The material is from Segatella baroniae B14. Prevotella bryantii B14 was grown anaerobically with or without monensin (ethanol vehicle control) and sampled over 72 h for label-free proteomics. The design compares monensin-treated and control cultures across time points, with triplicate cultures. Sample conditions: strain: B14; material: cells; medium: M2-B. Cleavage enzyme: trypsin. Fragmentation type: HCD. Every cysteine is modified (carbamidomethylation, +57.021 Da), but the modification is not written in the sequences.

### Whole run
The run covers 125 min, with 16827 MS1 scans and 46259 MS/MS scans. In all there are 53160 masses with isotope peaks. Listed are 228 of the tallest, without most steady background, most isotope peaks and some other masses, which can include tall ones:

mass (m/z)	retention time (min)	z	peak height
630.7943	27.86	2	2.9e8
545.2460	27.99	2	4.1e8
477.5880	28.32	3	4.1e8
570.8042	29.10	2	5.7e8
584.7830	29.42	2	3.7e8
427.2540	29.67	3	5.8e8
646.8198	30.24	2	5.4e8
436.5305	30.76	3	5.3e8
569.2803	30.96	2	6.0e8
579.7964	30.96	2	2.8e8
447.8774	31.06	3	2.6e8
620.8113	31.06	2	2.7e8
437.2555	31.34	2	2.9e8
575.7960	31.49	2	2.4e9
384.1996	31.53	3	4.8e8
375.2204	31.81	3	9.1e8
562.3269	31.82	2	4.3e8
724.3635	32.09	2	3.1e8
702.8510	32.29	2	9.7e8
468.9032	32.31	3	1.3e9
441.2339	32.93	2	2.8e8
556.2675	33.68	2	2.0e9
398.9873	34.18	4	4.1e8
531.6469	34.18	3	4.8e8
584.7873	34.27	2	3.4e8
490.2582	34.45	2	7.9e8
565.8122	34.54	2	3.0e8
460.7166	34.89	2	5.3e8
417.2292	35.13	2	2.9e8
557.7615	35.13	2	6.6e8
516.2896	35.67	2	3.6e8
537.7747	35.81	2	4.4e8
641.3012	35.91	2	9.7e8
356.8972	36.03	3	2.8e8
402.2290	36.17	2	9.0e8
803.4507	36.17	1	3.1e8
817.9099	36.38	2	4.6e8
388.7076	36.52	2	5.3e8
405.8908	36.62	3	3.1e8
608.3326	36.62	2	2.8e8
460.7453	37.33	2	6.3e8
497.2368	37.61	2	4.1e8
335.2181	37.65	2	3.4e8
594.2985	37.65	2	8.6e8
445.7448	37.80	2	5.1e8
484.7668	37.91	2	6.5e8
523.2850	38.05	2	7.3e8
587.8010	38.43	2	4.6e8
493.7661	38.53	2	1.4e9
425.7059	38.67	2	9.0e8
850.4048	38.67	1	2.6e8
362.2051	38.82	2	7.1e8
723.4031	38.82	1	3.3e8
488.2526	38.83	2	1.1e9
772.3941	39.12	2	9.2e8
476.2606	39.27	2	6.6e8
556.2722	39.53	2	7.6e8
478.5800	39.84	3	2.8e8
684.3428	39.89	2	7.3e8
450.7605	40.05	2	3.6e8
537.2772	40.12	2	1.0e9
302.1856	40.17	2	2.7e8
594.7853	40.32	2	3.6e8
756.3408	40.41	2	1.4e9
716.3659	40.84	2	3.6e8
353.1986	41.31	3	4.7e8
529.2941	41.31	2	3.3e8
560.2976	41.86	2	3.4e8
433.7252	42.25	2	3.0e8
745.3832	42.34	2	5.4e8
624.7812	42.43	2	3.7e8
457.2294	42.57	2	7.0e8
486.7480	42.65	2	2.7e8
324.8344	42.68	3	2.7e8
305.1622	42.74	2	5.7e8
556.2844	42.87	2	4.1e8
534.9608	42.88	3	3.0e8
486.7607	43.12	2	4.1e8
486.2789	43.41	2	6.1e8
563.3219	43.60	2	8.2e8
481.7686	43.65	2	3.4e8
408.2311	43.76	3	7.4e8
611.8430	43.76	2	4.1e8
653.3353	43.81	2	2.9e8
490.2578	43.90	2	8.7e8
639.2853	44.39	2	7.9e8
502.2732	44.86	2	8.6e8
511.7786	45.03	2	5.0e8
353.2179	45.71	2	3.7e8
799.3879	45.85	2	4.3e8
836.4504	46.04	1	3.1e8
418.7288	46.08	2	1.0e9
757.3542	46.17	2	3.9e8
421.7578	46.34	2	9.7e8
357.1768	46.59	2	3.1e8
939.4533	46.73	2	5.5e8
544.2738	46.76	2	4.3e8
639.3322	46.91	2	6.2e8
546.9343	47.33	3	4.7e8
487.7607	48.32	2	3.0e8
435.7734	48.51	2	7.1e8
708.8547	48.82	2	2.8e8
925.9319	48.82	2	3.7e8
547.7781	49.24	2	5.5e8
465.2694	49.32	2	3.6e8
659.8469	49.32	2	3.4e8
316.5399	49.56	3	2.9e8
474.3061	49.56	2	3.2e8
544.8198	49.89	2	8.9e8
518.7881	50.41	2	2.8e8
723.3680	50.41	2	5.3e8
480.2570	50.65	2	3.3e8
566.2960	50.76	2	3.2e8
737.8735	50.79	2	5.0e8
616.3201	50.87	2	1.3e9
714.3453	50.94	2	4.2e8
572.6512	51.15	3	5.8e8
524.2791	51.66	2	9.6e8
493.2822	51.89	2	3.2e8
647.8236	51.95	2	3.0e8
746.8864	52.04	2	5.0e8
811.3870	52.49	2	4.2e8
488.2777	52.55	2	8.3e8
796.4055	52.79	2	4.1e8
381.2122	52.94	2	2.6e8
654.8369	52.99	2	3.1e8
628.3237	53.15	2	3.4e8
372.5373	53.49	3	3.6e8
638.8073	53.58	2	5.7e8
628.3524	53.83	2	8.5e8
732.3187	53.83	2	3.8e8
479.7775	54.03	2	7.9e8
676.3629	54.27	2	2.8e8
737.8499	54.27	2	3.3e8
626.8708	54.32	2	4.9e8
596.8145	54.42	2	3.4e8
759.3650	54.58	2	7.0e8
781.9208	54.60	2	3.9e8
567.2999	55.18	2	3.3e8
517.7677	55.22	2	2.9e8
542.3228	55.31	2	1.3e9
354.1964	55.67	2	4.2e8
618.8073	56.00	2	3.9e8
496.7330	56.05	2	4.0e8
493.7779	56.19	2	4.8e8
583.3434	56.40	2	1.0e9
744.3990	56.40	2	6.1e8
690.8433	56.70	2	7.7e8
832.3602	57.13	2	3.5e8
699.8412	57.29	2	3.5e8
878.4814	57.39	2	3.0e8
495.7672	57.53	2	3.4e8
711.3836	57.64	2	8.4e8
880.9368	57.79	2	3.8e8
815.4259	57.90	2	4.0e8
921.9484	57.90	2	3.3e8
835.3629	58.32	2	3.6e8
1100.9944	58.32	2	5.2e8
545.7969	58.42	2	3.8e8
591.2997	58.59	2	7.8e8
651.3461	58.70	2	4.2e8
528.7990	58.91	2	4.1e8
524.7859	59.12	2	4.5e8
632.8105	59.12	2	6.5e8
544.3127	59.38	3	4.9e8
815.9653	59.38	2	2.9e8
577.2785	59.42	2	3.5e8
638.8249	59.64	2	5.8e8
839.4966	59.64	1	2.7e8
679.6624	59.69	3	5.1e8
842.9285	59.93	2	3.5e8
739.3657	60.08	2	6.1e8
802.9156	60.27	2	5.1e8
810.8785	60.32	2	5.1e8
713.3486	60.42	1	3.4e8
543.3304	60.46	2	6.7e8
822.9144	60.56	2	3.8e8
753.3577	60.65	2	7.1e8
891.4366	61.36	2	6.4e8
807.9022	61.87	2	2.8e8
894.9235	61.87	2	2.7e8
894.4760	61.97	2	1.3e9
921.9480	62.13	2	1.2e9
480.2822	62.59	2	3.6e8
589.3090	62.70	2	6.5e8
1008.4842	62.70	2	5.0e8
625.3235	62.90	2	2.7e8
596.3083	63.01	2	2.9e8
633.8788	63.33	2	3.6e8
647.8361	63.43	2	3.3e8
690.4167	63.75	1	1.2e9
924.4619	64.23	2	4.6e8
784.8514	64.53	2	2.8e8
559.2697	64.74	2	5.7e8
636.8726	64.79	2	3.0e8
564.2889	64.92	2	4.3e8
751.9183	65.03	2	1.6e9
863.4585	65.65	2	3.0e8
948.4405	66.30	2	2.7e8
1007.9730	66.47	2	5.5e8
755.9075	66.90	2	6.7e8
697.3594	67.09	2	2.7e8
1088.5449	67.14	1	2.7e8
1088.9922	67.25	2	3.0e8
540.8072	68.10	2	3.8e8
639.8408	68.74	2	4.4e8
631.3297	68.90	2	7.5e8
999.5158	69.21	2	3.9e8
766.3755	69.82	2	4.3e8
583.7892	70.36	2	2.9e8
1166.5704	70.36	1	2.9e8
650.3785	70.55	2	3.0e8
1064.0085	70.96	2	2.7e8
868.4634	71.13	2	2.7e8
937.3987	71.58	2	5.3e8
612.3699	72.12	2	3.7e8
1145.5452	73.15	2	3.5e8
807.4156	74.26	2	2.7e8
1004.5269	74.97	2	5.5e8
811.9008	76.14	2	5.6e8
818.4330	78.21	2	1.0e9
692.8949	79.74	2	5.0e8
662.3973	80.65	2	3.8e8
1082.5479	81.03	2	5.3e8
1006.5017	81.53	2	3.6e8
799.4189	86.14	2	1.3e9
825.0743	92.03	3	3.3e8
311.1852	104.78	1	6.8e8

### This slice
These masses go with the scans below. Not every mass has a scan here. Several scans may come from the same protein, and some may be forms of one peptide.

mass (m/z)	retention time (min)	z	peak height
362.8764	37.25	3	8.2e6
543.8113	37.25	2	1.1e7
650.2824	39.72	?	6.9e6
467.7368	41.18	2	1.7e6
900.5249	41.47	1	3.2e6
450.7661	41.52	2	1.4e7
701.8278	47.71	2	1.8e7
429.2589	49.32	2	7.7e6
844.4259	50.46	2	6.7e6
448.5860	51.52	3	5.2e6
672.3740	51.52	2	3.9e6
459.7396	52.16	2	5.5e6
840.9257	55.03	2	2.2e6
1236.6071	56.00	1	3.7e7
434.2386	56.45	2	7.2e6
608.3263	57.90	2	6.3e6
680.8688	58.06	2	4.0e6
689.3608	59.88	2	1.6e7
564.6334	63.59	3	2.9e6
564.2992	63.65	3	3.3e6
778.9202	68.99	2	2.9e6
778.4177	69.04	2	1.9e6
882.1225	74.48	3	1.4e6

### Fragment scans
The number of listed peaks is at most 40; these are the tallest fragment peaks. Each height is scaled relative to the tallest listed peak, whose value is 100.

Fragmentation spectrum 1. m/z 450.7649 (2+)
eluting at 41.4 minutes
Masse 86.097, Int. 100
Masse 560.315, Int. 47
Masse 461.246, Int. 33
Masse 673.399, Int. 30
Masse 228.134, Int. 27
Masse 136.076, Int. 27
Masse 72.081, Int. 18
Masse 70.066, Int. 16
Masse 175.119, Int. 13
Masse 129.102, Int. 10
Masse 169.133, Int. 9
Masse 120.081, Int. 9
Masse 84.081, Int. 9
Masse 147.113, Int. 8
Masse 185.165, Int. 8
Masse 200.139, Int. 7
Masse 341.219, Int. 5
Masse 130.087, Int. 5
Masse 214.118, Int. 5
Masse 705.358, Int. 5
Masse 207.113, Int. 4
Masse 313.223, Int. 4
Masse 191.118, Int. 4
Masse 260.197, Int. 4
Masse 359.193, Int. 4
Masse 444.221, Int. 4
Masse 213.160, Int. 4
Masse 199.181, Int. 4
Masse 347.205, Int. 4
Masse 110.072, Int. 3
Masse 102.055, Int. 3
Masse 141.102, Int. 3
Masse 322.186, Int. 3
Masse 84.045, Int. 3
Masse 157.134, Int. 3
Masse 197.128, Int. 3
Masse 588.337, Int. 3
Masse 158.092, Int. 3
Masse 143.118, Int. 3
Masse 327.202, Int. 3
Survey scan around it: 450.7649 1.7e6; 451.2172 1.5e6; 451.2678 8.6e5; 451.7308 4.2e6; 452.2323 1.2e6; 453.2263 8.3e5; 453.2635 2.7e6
Possible identities: {"GGILVNTAR": "90%"}
Peak assignments:
Imm-V 72.081
Imm-L/I 86.097
y1-NH3 158.092
y1 175.119
LV-CO internal 185.165
a3 200.139
LV internal 213.160
VN internal 214.118
b3 228.134
a4 313.223
LVN internal 327.202
b4 341.219
y3 347.205
y4-NH3 444.221
y4 461.246
y5 560.315
y6 673.399

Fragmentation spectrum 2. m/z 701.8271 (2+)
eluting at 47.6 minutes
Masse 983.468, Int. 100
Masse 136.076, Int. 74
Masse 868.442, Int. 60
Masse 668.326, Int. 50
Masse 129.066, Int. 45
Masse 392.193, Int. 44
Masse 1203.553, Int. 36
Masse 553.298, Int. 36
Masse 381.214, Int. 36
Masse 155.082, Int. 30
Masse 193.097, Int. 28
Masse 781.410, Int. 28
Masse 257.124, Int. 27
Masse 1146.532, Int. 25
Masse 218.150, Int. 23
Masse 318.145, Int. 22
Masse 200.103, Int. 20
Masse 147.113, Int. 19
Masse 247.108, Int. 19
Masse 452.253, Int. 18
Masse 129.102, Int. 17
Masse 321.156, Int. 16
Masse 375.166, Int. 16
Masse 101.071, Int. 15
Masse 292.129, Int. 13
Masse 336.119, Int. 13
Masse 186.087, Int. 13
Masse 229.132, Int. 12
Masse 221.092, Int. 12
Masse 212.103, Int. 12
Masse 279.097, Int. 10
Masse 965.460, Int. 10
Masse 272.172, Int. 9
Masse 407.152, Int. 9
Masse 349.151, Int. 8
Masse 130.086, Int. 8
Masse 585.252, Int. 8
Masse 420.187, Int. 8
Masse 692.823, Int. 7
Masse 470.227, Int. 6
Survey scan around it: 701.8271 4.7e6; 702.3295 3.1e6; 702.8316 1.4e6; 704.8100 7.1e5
Possible identities: {"AGAGYDSIDTAYAK": "99%"}
Peak assignments:
a2 101.071
b2 129.066
y1-H2O 129.102
y1-NH3 130.086
Imm-Y 136.076
y1 147.113
GAG internal 186.087
GY-CO internal 193.097
b3 200.103
y2 218.150
GY internal 221.092
a4 229.132
b4 257.124
YD internal 279.097
AGY internal 292.129
GYD internal 336.119
GAGY internal 349.151
y3 381.214
a5 392.193
b5 420.187
y4 452.253
y5 553.298
y6 668.326
precursor-H2O^2+ 692.823
y7 781.410
y8 868.442
y9-H2O 965.460
y9 983.468
y10 1146.532
y11 1203.553

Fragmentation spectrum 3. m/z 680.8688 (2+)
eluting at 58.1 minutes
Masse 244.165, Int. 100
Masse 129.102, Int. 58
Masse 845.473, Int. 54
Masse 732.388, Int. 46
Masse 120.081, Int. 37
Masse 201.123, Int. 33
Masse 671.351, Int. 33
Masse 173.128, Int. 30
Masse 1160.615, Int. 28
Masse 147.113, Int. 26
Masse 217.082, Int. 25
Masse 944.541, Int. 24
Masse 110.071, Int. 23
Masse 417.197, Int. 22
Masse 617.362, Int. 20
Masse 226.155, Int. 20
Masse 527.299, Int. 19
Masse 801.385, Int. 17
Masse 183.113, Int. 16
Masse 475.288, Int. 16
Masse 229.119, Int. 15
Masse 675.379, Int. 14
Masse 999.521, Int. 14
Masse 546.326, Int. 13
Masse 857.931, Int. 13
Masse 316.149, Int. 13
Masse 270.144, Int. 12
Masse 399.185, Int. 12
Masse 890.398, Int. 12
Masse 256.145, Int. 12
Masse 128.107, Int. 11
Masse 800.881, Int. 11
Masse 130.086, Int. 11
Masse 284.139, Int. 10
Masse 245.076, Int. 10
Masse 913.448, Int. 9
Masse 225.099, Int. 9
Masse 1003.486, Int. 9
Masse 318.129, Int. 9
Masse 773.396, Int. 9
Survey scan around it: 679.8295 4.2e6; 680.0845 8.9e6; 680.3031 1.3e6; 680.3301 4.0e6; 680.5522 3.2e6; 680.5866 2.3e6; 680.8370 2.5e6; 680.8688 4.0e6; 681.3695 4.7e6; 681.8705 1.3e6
Possible identities: {"VTSEVLDAASQLK": "99%"}
Peak assignments:
y1-H2O 129.102
y1-NH3 130.086
y1 147.113
a2 173.128
b2-H2O 183.113
b2 201.123
SE internal 217.082
EV internal 229.119
b3-H2O 270.144
SEV internal 316.149
TSE internal 318.129
b4-H2O 399.185
b4 417.197
y4 475.288
y5 546.326
y6 617.362
y7 732.388
y8 845.473
y9 944.541
y11 1160.615
Likely co-fragmented peptide: FKDVNNDGIIDENDKTNIGSPWPK [z=4] - y2 244.165, y4 527.299, y6 671.351, b8 890.398, y9 999.521, b9 1003.486

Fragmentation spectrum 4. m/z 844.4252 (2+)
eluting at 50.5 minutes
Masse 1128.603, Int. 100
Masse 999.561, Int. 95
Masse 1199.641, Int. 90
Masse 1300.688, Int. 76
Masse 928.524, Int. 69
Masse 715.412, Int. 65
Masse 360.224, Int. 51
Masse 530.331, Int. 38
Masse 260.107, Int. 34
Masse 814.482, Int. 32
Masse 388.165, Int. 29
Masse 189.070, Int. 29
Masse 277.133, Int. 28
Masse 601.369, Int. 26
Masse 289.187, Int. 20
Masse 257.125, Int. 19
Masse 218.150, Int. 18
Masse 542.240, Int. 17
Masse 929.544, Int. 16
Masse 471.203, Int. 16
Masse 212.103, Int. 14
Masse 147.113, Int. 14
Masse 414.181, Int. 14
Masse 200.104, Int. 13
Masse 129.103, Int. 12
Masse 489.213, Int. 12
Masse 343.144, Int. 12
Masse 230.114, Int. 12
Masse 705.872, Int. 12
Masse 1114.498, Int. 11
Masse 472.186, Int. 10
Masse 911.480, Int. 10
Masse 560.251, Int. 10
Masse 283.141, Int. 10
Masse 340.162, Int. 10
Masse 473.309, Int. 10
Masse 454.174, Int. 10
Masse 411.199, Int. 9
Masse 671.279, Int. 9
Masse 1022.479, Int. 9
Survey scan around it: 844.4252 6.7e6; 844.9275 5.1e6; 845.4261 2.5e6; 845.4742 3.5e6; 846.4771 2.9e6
Possible identities: {"MGAQTAEANVNAGIAAAK": "99%"}
Peak assignments:
y1-H2O 129.103
y1 147.113
b2 189.070
AQ internal 200.104
QT-H2O internal 212.103
y2 218.150
QT internal 230.114
GAQ internal 257.125
b3 260.107
y3 289.187
y4 360.224
b4 388.165
b5-H2O 471.203
b5-NH3 472.186
y5 473.309
b5 489.213
y6 530.331
b6-H2O 542.240
b6 560.251
y7 601.369
b7-H2O 671.279
y15-H2O^2+ 705.872
y8 715.412
y9 814.482
y10 928.524
y11 999.561
y12 1128.603
y13 1199.641
y14 1300.688

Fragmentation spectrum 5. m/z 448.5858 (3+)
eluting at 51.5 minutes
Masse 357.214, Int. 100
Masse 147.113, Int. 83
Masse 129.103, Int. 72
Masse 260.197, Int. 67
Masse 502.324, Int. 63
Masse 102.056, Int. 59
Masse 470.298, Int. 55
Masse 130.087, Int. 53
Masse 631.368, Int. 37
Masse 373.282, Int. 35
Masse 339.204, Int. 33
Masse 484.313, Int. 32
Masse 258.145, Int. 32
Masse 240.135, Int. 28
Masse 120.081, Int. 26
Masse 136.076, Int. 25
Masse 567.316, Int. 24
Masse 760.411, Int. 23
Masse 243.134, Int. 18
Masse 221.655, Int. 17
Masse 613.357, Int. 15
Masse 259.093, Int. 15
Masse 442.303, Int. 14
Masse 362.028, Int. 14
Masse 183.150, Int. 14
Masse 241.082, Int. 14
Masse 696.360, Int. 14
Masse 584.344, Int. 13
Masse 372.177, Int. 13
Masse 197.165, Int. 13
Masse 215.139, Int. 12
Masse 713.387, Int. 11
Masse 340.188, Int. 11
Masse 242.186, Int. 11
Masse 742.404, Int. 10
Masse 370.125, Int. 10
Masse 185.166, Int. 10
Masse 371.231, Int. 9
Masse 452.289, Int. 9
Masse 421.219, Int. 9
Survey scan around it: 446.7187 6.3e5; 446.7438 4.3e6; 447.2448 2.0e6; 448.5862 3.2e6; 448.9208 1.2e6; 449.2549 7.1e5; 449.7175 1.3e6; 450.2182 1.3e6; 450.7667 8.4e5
Possible identities: {"KEVINEEELLK": "99%"}
Peak assignments:
Imm-E 102.056
y1-H2O 129.103
y1-NH3 130.087
y1 147.113
EL-CO internal 215.139
b2-H2O 240.135
EE-H2O internal 241.082
y2-H2O 242.186
EL internal 243.134
b2 258.145
EE internal 259.093
y2 260.197
b3-H2O 339.204
b3-NH3 340.188
b3 357.214
EEL internal 372.177
y3 373.282
a4 442.303
b4-H2O 452.289
b4 470.298
y4-H2O 484.313
y4 502.324
b5-NH3 567.316
b5 584.344
y5-H2O 613.357
y5 631.368
b6-NH3 696.360
b6 713.387
y6-H2O 742.404
y6 760.411

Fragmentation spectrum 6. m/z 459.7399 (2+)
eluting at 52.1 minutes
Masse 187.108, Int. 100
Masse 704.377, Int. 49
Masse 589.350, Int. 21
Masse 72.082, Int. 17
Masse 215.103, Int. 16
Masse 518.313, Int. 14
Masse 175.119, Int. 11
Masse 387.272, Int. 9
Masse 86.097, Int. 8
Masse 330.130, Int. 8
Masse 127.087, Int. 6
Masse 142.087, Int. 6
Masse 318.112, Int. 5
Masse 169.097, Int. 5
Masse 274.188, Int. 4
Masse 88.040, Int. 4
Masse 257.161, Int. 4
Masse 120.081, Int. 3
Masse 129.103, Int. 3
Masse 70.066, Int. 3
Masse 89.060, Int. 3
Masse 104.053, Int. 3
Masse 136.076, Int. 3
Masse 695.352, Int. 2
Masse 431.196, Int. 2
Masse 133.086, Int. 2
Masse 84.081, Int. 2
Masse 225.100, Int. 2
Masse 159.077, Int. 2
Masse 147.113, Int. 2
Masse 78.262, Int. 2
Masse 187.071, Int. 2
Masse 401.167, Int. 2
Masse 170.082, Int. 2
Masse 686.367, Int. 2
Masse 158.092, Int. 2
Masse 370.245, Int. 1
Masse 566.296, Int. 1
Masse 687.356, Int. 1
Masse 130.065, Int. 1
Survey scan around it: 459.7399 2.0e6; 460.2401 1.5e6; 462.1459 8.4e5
Possible identities: {"DVDAMIVR": "99%"}
Peak assignments:
Imm-V 72.082
Imm-L/I 86.097
a1 88.040
Imm-M 104.053
y1-NH3 158.092
DA-CO internal 159.077
y1 175.119
DA internal 187.071
a2 187.108
b2 215.103
y2-NH3 257.161
y2 274.188
DAM internal 318.112
b3 330.130
y3-NH3 370.245
y3 387.272
b4 401.167
DAMI internal 431.196
y4 518.313
y5 589.350
y6-H2O 686.367
y6-NH3 687.356
y6 704.377

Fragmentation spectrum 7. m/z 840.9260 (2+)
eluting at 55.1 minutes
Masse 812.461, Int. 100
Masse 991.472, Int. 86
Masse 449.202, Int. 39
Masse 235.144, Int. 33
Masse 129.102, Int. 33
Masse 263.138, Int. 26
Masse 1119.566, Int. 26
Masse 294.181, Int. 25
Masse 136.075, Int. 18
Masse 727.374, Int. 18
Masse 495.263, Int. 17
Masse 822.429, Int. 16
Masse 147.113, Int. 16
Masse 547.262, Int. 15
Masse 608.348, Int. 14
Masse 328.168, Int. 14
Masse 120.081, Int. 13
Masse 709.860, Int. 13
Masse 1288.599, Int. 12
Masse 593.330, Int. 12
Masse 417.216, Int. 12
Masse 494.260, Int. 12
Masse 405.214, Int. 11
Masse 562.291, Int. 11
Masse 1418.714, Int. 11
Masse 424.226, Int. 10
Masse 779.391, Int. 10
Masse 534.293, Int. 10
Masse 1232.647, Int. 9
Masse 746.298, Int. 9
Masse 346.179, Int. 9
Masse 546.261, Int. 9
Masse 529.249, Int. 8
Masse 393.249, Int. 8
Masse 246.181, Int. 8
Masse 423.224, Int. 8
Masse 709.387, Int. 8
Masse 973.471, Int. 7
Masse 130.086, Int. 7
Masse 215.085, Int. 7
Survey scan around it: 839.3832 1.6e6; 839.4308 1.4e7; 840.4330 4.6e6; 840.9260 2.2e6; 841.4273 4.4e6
Possible identities: {"YVADIKPDADAEFVK": "99%"}
Peak assignments:
Imm-F 120.081
y1-H2O 129.102
y1-NH3 130.086
Imm-Y 136.075
y1 147.113
a2 235.144
y2 246.181
b2 263.138
y3 393.249
b4 449.202
a5 534.293
b5 562.291
y5 593.330
y13^2+ 709.860
y7 779.391
y9 991.472
y10 1119.566
y11 1232.647
b12 1288.599
y13 1418.714

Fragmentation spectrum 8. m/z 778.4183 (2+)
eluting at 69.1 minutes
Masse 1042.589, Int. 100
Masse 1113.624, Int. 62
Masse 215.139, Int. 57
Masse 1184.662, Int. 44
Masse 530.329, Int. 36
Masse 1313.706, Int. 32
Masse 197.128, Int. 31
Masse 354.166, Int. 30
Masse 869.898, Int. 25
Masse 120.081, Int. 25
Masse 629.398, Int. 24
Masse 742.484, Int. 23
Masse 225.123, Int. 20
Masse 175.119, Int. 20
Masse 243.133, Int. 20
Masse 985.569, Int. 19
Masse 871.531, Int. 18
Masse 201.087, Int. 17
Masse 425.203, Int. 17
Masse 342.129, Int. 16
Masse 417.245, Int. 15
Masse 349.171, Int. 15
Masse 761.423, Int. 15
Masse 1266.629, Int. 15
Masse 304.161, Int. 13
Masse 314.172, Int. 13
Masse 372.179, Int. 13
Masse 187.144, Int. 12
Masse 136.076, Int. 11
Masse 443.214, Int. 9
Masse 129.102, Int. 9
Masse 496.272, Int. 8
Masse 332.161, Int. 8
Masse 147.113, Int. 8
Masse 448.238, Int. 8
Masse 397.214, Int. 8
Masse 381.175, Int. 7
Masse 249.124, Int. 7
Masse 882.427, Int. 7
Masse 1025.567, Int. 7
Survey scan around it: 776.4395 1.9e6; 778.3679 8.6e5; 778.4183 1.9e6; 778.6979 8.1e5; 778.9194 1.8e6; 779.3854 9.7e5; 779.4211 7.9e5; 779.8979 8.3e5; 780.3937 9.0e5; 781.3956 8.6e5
Possible identities: {"EIEAAGNELVLLER": "99%"}
Peak assignments:
y1 175.119
EA internal 201.087
a2 215.139
b2-H2O 225.123
b2 243.133
y2 304.161
IEA internal 314.172
b3-H2O 354.166
b3 372.179
y3 417.245
b4-H2O 425.203
b4 443.214
y4 530.329
y5 629.398
y6 742.484
y7 871.531
y8 985.569
y9-NH3 1025.567
y9 1042.589
y10 1113.624
y11 1184.662
y12 1313.706

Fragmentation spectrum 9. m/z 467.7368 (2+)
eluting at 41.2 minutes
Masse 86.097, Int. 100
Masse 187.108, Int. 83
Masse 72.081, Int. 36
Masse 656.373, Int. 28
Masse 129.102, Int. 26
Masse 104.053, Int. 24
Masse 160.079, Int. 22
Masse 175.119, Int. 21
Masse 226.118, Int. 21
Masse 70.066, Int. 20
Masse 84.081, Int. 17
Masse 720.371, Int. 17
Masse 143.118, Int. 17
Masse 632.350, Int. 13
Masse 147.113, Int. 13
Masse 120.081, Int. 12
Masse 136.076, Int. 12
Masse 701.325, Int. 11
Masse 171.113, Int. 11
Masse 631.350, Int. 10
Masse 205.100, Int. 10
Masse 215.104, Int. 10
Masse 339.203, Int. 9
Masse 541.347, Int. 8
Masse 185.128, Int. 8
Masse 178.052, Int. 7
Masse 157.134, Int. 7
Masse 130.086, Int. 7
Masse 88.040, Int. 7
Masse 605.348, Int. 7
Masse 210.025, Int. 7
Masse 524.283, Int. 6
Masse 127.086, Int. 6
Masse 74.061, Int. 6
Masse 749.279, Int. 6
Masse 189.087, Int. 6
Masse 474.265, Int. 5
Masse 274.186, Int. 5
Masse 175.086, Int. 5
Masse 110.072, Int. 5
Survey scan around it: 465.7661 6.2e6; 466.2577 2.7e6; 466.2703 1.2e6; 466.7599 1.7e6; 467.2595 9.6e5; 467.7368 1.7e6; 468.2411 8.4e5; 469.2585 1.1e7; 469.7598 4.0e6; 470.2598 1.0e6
Compared with scan 6, the neutral mass is about 15.99 Da heavier. The peaks in common include that scan's b2, y1 and y2. Moved by the same mass: that scan's y5 to 605.348, y6 to 720.371.
Possible identities: {"DVDAM(ox)IVR": "99%"}
Peak assignments:
Imm-V 72.081
Imm-L/I 86.097
a1 88.040
Imm-M 104.053
y1 175.119
a2 187.108
b2 215.104
y2 274.186
y5-CH4SO 541.347
y5 605.348
y6-CH4SO 656.373
y6 720.371

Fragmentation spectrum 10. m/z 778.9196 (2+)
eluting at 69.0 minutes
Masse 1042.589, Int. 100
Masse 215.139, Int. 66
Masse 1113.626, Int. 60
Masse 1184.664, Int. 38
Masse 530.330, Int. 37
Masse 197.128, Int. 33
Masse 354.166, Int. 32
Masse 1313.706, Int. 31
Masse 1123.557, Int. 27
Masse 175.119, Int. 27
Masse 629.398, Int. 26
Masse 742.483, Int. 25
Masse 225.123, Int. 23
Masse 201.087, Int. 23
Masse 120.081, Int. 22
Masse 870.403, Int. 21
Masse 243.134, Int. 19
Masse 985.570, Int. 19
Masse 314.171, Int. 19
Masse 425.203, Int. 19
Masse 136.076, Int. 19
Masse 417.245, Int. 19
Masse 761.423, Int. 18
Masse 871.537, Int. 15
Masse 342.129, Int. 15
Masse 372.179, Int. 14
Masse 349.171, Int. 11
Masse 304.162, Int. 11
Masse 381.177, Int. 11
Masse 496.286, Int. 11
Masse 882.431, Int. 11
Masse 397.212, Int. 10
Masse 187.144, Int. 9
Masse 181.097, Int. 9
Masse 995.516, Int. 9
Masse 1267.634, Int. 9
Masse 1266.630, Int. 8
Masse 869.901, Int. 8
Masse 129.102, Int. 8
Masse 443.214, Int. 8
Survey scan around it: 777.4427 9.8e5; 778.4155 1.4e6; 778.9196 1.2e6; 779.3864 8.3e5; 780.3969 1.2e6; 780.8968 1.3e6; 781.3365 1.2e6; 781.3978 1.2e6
Possible identities: {"EIEAAGNELVLLER picked at isotope +1": "99%"}
Peak assignments:
y1 175.119
EA internal 201.087
a2 215.139
b2-H2O 225.123
b2 243.134
y2 304.162
IEA internal 314.171
b3-H2O 354.166
b3 372.179
y3 417.245
b4-H2O 425.203
b4 443.214
y4 530.330
y5 629.398
y6 742.483
y8 985.570
y9 1042.589
y10 1113.626
y11 1184.664
y12 1313.706

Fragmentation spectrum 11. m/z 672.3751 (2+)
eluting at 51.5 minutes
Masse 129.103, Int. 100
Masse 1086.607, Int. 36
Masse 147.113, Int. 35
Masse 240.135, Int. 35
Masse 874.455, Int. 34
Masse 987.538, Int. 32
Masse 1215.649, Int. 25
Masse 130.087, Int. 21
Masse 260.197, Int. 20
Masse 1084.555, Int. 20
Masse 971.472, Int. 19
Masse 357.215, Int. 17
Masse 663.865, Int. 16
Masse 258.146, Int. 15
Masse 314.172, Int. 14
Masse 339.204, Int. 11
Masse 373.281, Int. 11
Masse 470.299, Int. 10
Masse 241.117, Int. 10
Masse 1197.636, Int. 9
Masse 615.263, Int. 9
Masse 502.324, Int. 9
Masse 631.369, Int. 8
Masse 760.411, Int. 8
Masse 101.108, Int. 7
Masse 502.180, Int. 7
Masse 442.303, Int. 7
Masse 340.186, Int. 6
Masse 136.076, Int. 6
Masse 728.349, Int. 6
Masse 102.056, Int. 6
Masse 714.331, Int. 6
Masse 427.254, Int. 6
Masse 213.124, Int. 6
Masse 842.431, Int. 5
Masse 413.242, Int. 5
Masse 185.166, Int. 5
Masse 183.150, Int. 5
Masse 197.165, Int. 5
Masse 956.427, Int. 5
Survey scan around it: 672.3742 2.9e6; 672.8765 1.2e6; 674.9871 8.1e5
Same neutral mass as scan 5, at another charge and at about the same time. The peaks in common include that scan's b3, b4, y1, y2, y3, y4, y5 and y6.
Possible identities: {"KEVINEEELLK": "99%"}
Peak assignments:
a1 101.108
Imm-E 102.056
y1-H2O 129.103
y1-NH3 130.087
y1 147.113
b2-H2O 240.135
b2-NH3 241.117
b2 258.146
y2 260.197
b3-H2O 339.204
b3-NH3 340.186
b3 357.215
y3 373.281
a4 442.303
b4 470.299
NEEE internal 502.180
y4 502.324
y5 631.369
precursor-NH3^2+ 663.865
y6 760.411
b7 842.431
y7 874.455
b8 971.472
y8 987.538
b9 1084.555
y9 1086.607
b10 1197.636
y10 1215.649

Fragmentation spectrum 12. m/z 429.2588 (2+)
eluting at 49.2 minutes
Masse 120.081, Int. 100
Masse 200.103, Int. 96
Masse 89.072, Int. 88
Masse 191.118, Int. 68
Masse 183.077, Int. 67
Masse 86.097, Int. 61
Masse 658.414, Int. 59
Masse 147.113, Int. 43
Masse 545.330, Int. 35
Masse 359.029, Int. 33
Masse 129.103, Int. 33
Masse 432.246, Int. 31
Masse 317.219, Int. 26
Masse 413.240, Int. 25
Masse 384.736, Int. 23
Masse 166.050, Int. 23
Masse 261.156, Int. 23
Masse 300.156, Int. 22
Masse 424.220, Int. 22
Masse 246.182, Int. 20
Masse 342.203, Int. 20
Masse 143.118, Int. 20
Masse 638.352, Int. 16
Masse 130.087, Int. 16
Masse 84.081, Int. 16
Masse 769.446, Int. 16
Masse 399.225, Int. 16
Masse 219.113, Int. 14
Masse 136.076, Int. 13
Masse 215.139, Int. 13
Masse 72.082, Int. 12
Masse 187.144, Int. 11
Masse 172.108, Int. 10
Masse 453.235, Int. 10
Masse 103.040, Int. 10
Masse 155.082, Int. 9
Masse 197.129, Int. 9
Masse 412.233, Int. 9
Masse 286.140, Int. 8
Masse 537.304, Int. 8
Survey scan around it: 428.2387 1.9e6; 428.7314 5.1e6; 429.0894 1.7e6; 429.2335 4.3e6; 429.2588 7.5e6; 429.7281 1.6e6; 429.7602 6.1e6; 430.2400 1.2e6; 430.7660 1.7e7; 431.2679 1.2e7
Possible identities: {"AQLLDAVK": "99%"}
Peak assignments:
Imm-V 72.082
Imm-K-NH3 84.081
Imm-L/I 86.097
y1-H2O 129.103
y1-NH3 130.087
y1 147.113
a2 172.108
b2-NH3 183.077
b2 200.103
y2 246.182
DAV internal 286.140
LDA internal 300.156
y3 317.219
LLD internal 342.203
y7-H2O^2+ 384.736
LDAV internal 399.225
LLDA internal 413.240
y4 432.246
y5 545.330
y6 658.414
y7-NH3 769.446

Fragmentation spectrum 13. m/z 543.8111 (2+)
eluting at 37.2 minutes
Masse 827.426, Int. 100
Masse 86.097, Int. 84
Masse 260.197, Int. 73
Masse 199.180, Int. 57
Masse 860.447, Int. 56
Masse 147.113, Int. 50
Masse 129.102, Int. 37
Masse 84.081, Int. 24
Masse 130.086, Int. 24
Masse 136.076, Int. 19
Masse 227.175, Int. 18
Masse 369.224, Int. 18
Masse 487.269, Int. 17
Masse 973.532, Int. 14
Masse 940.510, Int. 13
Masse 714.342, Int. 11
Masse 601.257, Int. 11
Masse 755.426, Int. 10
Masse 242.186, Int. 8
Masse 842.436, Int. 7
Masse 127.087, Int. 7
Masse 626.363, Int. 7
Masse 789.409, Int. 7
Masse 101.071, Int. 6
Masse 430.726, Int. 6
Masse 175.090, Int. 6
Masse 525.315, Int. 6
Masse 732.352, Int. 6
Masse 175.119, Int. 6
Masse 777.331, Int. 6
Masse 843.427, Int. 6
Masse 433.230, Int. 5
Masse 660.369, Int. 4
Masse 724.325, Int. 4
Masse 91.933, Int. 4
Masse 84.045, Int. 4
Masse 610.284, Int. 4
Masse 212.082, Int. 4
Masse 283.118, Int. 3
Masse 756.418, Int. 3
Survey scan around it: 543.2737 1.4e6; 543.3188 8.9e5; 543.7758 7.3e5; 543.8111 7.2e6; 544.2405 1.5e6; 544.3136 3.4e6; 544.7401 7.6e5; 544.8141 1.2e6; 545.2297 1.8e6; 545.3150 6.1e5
Possible identities: {"LLAEREDLK": "99%"}
Peak assignments:
Imm-E-H2O 84.045
Imm-K-NH3 84.081
Imm-L/I 86.097
y1-H2O 129.102
y1-NH3 130.086
y1 147.113
a2 199.180
b2 227.175
y2-H2O 242.186
y2 260.197
y7^2+ 430.726
y8^2+ 487.269
y5 660.369
y6 789.409
b7 827.426
y7-H2O 842.436
y7-NH3 843.427
y7 860.447
b8 940.510
y8 973.532

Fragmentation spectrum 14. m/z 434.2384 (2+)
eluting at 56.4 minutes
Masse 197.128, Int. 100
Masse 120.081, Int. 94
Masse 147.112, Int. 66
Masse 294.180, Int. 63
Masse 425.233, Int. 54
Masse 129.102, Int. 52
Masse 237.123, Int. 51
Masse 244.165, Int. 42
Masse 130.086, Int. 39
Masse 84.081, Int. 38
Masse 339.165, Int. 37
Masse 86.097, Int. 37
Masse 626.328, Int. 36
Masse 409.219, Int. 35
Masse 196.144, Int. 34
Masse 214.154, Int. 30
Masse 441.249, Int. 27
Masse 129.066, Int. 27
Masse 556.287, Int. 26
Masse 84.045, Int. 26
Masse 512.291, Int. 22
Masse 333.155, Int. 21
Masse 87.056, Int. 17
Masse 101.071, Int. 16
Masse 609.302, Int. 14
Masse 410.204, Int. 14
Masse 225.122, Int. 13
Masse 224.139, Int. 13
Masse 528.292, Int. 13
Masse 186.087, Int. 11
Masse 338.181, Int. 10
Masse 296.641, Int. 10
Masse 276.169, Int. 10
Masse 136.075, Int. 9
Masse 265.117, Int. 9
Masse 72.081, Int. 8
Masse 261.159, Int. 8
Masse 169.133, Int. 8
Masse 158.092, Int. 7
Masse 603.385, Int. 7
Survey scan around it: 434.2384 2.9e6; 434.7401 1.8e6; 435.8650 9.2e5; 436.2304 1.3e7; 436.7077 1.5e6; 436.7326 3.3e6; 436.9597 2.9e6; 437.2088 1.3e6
Possible identities: {"QINAFFK": "99%"}
Peak assignments:
Imm-Q-NH3 84.045
Imm-K-NH3 84.081
Imm-L/I 86.097
Imm-N 87.056
a1 101.071
Imm-F 120.081
y1-H2O 129.102
y1-NH3 130.086
y1 147.112
NA-CO internal 158.092
NA internal 186.087
a2 214.154
b2-H2O 224.139
b2-NH3 225.122
y2-H2O 276.169
y2 294.180
NAF internal 333.155
b3-H2O 338.181
b3-NH3 339.165
b4-H2O 409.219
b4-NH3 410.204
precursor-H2O^2+ 425.233
y3 441.249
y4 512.291
b5-H2O 556.287
y5-NH3 609.302
y5 626.328

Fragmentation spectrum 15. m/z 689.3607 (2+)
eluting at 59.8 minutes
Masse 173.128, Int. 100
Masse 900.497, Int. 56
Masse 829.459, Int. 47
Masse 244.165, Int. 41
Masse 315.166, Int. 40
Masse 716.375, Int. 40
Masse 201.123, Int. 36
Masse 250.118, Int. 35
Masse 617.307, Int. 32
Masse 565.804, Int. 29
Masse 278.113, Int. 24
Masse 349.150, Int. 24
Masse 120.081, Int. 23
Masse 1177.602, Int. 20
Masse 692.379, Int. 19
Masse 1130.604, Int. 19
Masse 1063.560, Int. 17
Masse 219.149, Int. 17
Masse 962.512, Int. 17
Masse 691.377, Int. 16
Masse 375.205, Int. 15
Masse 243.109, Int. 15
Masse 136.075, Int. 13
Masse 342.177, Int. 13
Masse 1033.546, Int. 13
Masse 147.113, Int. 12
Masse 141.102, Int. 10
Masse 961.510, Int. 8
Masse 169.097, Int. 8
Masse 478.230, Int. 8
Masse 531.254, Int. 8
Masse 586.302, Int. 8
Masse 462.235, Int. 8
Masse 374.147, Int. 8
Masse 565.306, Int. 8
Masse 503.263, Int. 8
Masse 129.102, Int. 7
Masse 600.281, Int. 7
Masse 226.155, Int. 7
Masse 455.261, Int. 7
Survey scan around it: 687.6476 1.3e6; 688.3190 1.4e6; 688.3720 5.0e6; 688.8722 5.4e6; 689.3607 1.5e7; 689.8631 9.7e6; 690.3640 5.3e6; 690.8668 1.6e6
Possible identities: {"SINYALVNQMPK": "99%"}
Peak assignments:
y1-H2O 129.102
Imm-Y 136.075
y1 147.113
a2 173.128
b2 201.123
y2-H2O 226.155
NQ internal 243.109
y2 244.165
NY-CO internal 250.118
NY internal 278.113
b3 315.166
VNQ internal 342.177
NYA internal 349.150
NQM internal 374.147
y3 375.205
LVNQ internal 455.261
INYA internal 462.235
b4 478.230
y4 503.263
b5-H2O 531.254
y5-NH3 600.281
y5 617.307
y6 716.375
y7 829.459
y8 900.497
y9 1063.560
y10 1177.602

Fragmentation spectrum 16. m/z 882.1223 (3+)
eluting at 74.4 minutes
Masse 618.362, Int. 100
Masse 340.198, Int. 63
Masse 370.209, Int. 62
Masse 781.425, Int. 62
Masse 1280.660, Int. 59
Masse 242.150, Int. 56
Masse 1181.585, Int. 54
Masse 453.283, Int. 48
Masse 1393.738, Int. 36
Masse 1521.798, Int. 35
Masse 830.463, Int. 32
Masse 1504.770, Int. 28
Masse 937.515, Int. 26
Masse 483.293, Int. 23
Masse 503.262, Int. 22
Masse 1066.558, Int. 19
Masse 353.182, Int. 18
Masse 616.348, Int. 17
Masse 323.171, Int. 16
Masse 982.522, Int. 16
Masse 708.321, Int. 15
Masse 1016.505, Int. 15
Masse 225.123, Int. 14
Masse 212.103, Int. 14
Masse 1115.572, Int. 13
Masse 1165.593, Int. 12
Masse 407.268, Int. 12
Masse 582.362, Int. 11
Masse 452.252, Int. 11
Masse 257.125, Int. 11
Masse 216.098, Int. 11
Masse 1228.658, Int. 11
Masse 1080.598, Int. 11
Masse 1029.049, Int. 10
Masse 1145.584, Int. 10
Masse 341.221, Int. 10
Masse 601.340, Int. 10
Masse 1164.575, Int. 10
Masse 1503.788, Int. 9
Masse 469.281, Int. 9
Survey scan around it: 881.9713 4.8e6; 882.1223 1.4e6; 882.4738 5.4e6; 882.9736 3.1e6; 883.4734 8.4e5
Possible identities: {"SQEELFQTSDVVSLHIPATAETIK picked at isotope +1": "45%", "none of these": "55%"}
Peak assignments:
b2 216.098
y6-NH3^2+ 323.171
y8 830.463
y19^2+ 1029.049
y10 1080.598

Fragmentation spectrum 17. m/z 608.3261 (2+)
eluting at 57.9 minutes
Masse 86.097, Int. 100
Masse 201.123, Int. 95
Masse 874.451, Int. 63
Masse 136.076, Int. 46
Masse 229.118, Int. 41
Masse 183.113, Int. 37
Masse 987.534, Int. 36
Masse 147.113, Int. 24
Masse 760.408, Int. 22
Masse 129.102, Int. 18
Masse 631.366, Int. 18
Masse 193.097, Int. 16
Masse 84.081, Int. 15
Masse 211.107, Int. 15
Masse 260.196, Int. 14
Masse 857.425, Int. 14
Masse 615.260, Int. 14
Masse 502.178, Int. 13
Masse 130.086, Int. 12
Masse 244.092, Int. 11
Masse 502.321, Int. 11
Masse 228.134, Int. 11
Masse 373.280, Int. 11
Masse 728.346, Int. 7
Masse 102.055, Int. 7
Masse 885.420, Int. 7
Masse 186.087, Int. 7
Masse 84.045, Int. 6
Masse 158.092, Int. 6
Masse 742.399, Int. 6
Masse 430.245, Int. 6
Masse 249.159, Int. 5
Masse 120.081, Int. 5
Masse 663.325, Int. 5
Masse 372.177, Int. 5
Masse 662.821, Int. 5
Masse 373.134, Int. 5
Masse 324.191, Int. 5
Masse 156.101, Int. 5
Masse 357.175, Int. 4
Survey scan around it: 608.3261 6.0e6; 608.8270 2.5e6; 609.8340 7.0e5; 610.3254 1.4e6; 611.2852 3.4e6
Compared with scan 5, the neutral mass is about 128.10 Da lighter. The peaks in common include scan 5's y1, y2, y3, y4, y5 and y6. Shifted by that mass: that scan's b3 to 229.118 (b2 here).
Possible identities: {"EVINEEELLK": "99%"}
Peak assignments:
Imm-E-H2O 84.045
Imm-K-NH3 84.081
Imm-L/I 86.097
a1 102.055
y1-H2O 129.102
y1-NH3 130.086
y1 147.113
a2 201.123
b2-H2O 211.107
IN internal 228.134
b2 229.118
NE internal 244.092
y2 260.196
b3-H2O 324.191
INE internal 357.175
EEL internal 372.177
NEE internal 373.134
y3 373.280
NEEE internal 502.178
y4 502.321
y5 631.366
y6-H2O 742.399
y6 760.408
y7-NH3 857.425
y7 874.451
y8 987.534

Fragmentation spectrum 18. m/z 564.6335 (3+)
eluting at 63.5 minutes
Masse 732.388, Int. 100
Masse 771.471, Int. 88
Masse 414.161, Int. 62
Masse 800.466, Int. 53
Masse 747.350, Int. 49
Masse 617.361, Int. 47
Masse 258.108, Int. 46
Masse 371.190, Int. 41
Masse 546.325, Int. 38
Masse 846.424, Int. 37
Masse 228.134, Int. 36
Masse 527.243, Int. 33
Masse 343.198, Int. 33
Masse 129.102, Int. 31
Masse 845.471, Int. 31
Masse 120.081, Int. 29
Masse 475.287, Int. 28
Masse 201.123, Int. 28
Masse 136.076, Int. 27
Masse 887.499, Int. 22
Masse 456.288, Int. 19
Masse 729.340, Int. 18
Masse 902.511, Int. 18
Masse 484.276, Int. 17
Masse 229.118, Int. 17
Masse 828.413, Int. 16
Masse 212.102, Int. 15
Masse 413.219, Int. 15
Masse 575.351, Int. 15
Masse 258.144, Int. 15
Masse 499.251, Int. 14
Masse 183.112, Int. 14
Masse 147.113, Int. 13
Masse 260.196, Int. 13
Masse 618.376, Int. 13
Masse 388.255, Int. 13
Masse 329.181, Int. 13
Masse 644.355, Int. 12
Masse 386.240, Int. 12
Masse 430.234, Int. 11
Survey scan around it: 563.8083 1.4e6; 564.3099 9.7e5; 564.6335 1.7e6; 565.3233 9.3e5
Possible identities: {"SDKVTSEVLDAASQLK picked at isotope +1": "99%"}
Peak assignments:
y1-H2O 129.102
y1 147.113
DAA internal 258.108
y2 260.196
SQL internal 329.181
DKV internal 343.198
LDAA internal 371.190
y3 388.255
y4 475.287
y5 546.325
y6 617.361
b7-H2O 729.340
y7 732.388
b7 747.350
b8-H2O 828.413
y8 845.471
b8 846.424

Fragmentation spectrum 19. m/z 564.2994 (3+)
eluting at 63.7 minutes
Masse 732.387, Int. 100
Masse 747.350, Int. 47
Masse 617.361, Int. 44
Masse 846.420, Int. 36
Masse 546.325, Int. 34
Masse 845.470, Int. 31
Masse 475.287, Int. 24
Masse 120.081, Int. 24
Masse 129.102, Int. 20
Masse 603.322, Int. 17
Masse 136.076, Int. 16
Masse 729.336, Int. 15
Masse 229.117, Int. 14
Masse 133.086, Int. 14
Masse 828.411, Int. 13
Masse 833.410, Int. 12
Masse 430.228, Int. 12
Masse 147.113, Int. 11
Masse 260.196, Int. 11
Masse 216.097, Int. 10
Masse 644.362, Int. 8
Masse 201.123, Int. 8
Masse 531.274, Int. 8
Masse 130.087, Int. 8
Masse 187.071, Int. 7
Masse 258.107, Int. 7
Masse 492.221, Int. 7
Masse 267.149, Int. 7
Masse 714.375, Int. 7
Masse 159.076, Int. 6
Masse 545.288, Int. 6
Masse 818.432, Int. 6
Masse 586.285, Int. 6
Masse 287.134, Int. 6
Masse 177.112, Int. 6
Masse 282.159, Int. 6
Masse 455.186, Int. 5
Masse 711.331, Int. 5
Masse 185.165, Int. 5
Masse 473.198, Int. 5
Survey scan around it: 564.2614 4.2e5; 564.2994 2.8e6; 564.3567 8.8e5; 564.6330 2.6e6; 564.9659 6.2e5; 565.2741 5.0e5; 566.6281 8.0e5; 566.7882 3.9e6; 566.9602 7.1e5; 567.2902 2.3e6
Compared with scan 3, the neutral mass is about 330.15 Da heavier. Recurring here: that scan's y1, y4, y5, y6, y7 and y8. Shifted by that mass: scan 3's b2 to 531.274 (b5 here), b4 to 747.350 (b7 here).
Possible identities: {"SDKVTSEVLDAASQLK": "99%"}
Peak assignments:
y1-H2O 129.102
y1-NH3 130.087
y1 147.113
AS internal 159.076
DA internal 187.071
VT internal 201.123
SQ internal 216.097
EV internal 229.117
DAA internal 258.107
y2 260.196
ASQ internal 287.134
b4 430.228
y4 475.287
b5 531.274
y5 546.325
y6 617.361
y7-H2O 714.375
b7-H2O 729.336
y7 732.387
b7 747.350
b8-H2O 828.411
y8 845.470
b8 846.420

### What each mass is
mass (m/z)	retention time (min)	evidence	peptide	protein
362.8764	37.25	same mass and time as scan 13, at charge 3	LLAEREDLK	D-isomer specific 2-hydroxyacid dehydrogenase, catalytic domain protein (D8DWG1)
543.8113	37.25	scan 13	LLAEREDLK	D-isomer specific 2-hydroxyacid dehydrogenase, catalytic domain protein (D8DWG1)
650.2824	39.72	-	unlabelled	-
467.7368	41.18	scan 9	DVDAM(ox)IVR	D-isomer specific 2-hydroxyacid dehydrogenase, catalytic domain protein (D8DWG1)
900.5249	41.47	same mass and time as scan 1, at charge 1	GGILVNTAR	D-isomer specific 2-hydroxyacid dehydrogenase, catalytic domain protein (D8DWG1)
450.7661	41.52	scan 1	GGILVNTAR	D-isomer specific 2-hydroxyacid dehydrogenase, catalytic domain protein (D8DWG1)
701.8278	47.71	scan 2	AGAGYDSIDTAYAK	D-isomer specific 2-hydroxyacid dehydrogenase, catalytic domain protein (D8DWG1)
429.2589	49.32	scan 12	AQLLDAVK	D-isomer specific 2-hydroxyacid dehydrogenase, catalytic domain protein (D8DWG1)
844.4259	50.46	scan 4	MGAQTAEANVNAGIAAAK	D-isomer specific 2-hydroxyacid dehydrogenase, catalytic domain protein (D8DWG1)
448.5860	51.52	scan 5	KEVINEEELLK	D-isomer specific 2-hydroxyacid dehydrogenase, catalytic domain protein (D8DWG1)
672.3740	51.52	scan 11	KEVINEEELLK	D-isomer specific 2-hydroxyacid dehydrogenase, catalytic domain protein (D8DWG1)
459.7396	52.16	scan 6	DVDAMIVR	D-isomer specific 2-hydroxyacid dehydrogenase, catalytic domain protein (D8DWG1)
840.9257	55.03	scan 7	YVADIKPDADAEFVK	D-isomer specific 2-hydroxyacid dehydrogenase, catalytic domain protein (D8DWG1)
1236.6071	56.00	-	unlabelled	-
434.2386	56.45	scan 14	QINAFFK	D-isomer specific 2-hydroxyacid dehydrogenase, catalytic domain protein (D8DWG1)
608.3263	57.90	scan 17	EVINEEELLK	D-isomer specific 2-hydroxyacid dehydrogenase, catalytic domain protein (D8DWG1)
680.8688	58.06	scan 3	VTSEVLDAASQLK	D-isomer specific 2-hydroxyacid dehydrogenase, catalytic domain protein (D8DWG1)
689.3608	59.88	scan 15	SINYALVNQMPK	D-isomer specific 2-hydroxyacid dehydrogenase, catalytic domain protein (D8DWG1)
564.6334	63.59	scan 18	SDKVTSEVLDAASQLK picked at isotope +1	D-isomer specific 2-hydroxyacid dehydrogenase, catalytic domain protein (D8DWG1)
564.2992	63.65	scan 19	SDKVTSEVLDAASQLK	D-isomer specific 2-hydroxyacid dehydrogenase, catalytic domain protein (D8DWG1)
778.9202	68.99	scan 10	EIEAAGNELVLLER picked at isotope +1	D-isomer specific 2-hydroxyacid dehydrogenase, catalytic domain protein (D8DWG1)
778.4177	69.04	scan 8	EIEAAGNELVLLER	D-isomer specific 2-hydroxyacid dehydrogenase, catalytic domain protein (D8DWG1)
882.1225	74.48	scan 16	SQEELFQTSDVVSLHIPATAETIK picked at isotope +1 (only a guess)	D-isomer specific 2-hydroxyacid dehydrogenase, catalytic domain protein (D8DWG1), if the peptide is right

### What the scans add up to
- Scans 1, 2, 3, 4, 5, 6, 7, 8, 9, 10, 11, 12, 13, 14, 15, 17, 18 and 19: 14 peptides of D-isomer specific 2-hydroxyacid dehydrogenase, catalytic domain protein (PBR_1994, D8DWG1, Segatella baroniae). These scans cover residues 22-35, 40-71, 76-89, 204-259 and 271-295 of its 305 residues. Scan 16 may belong here too.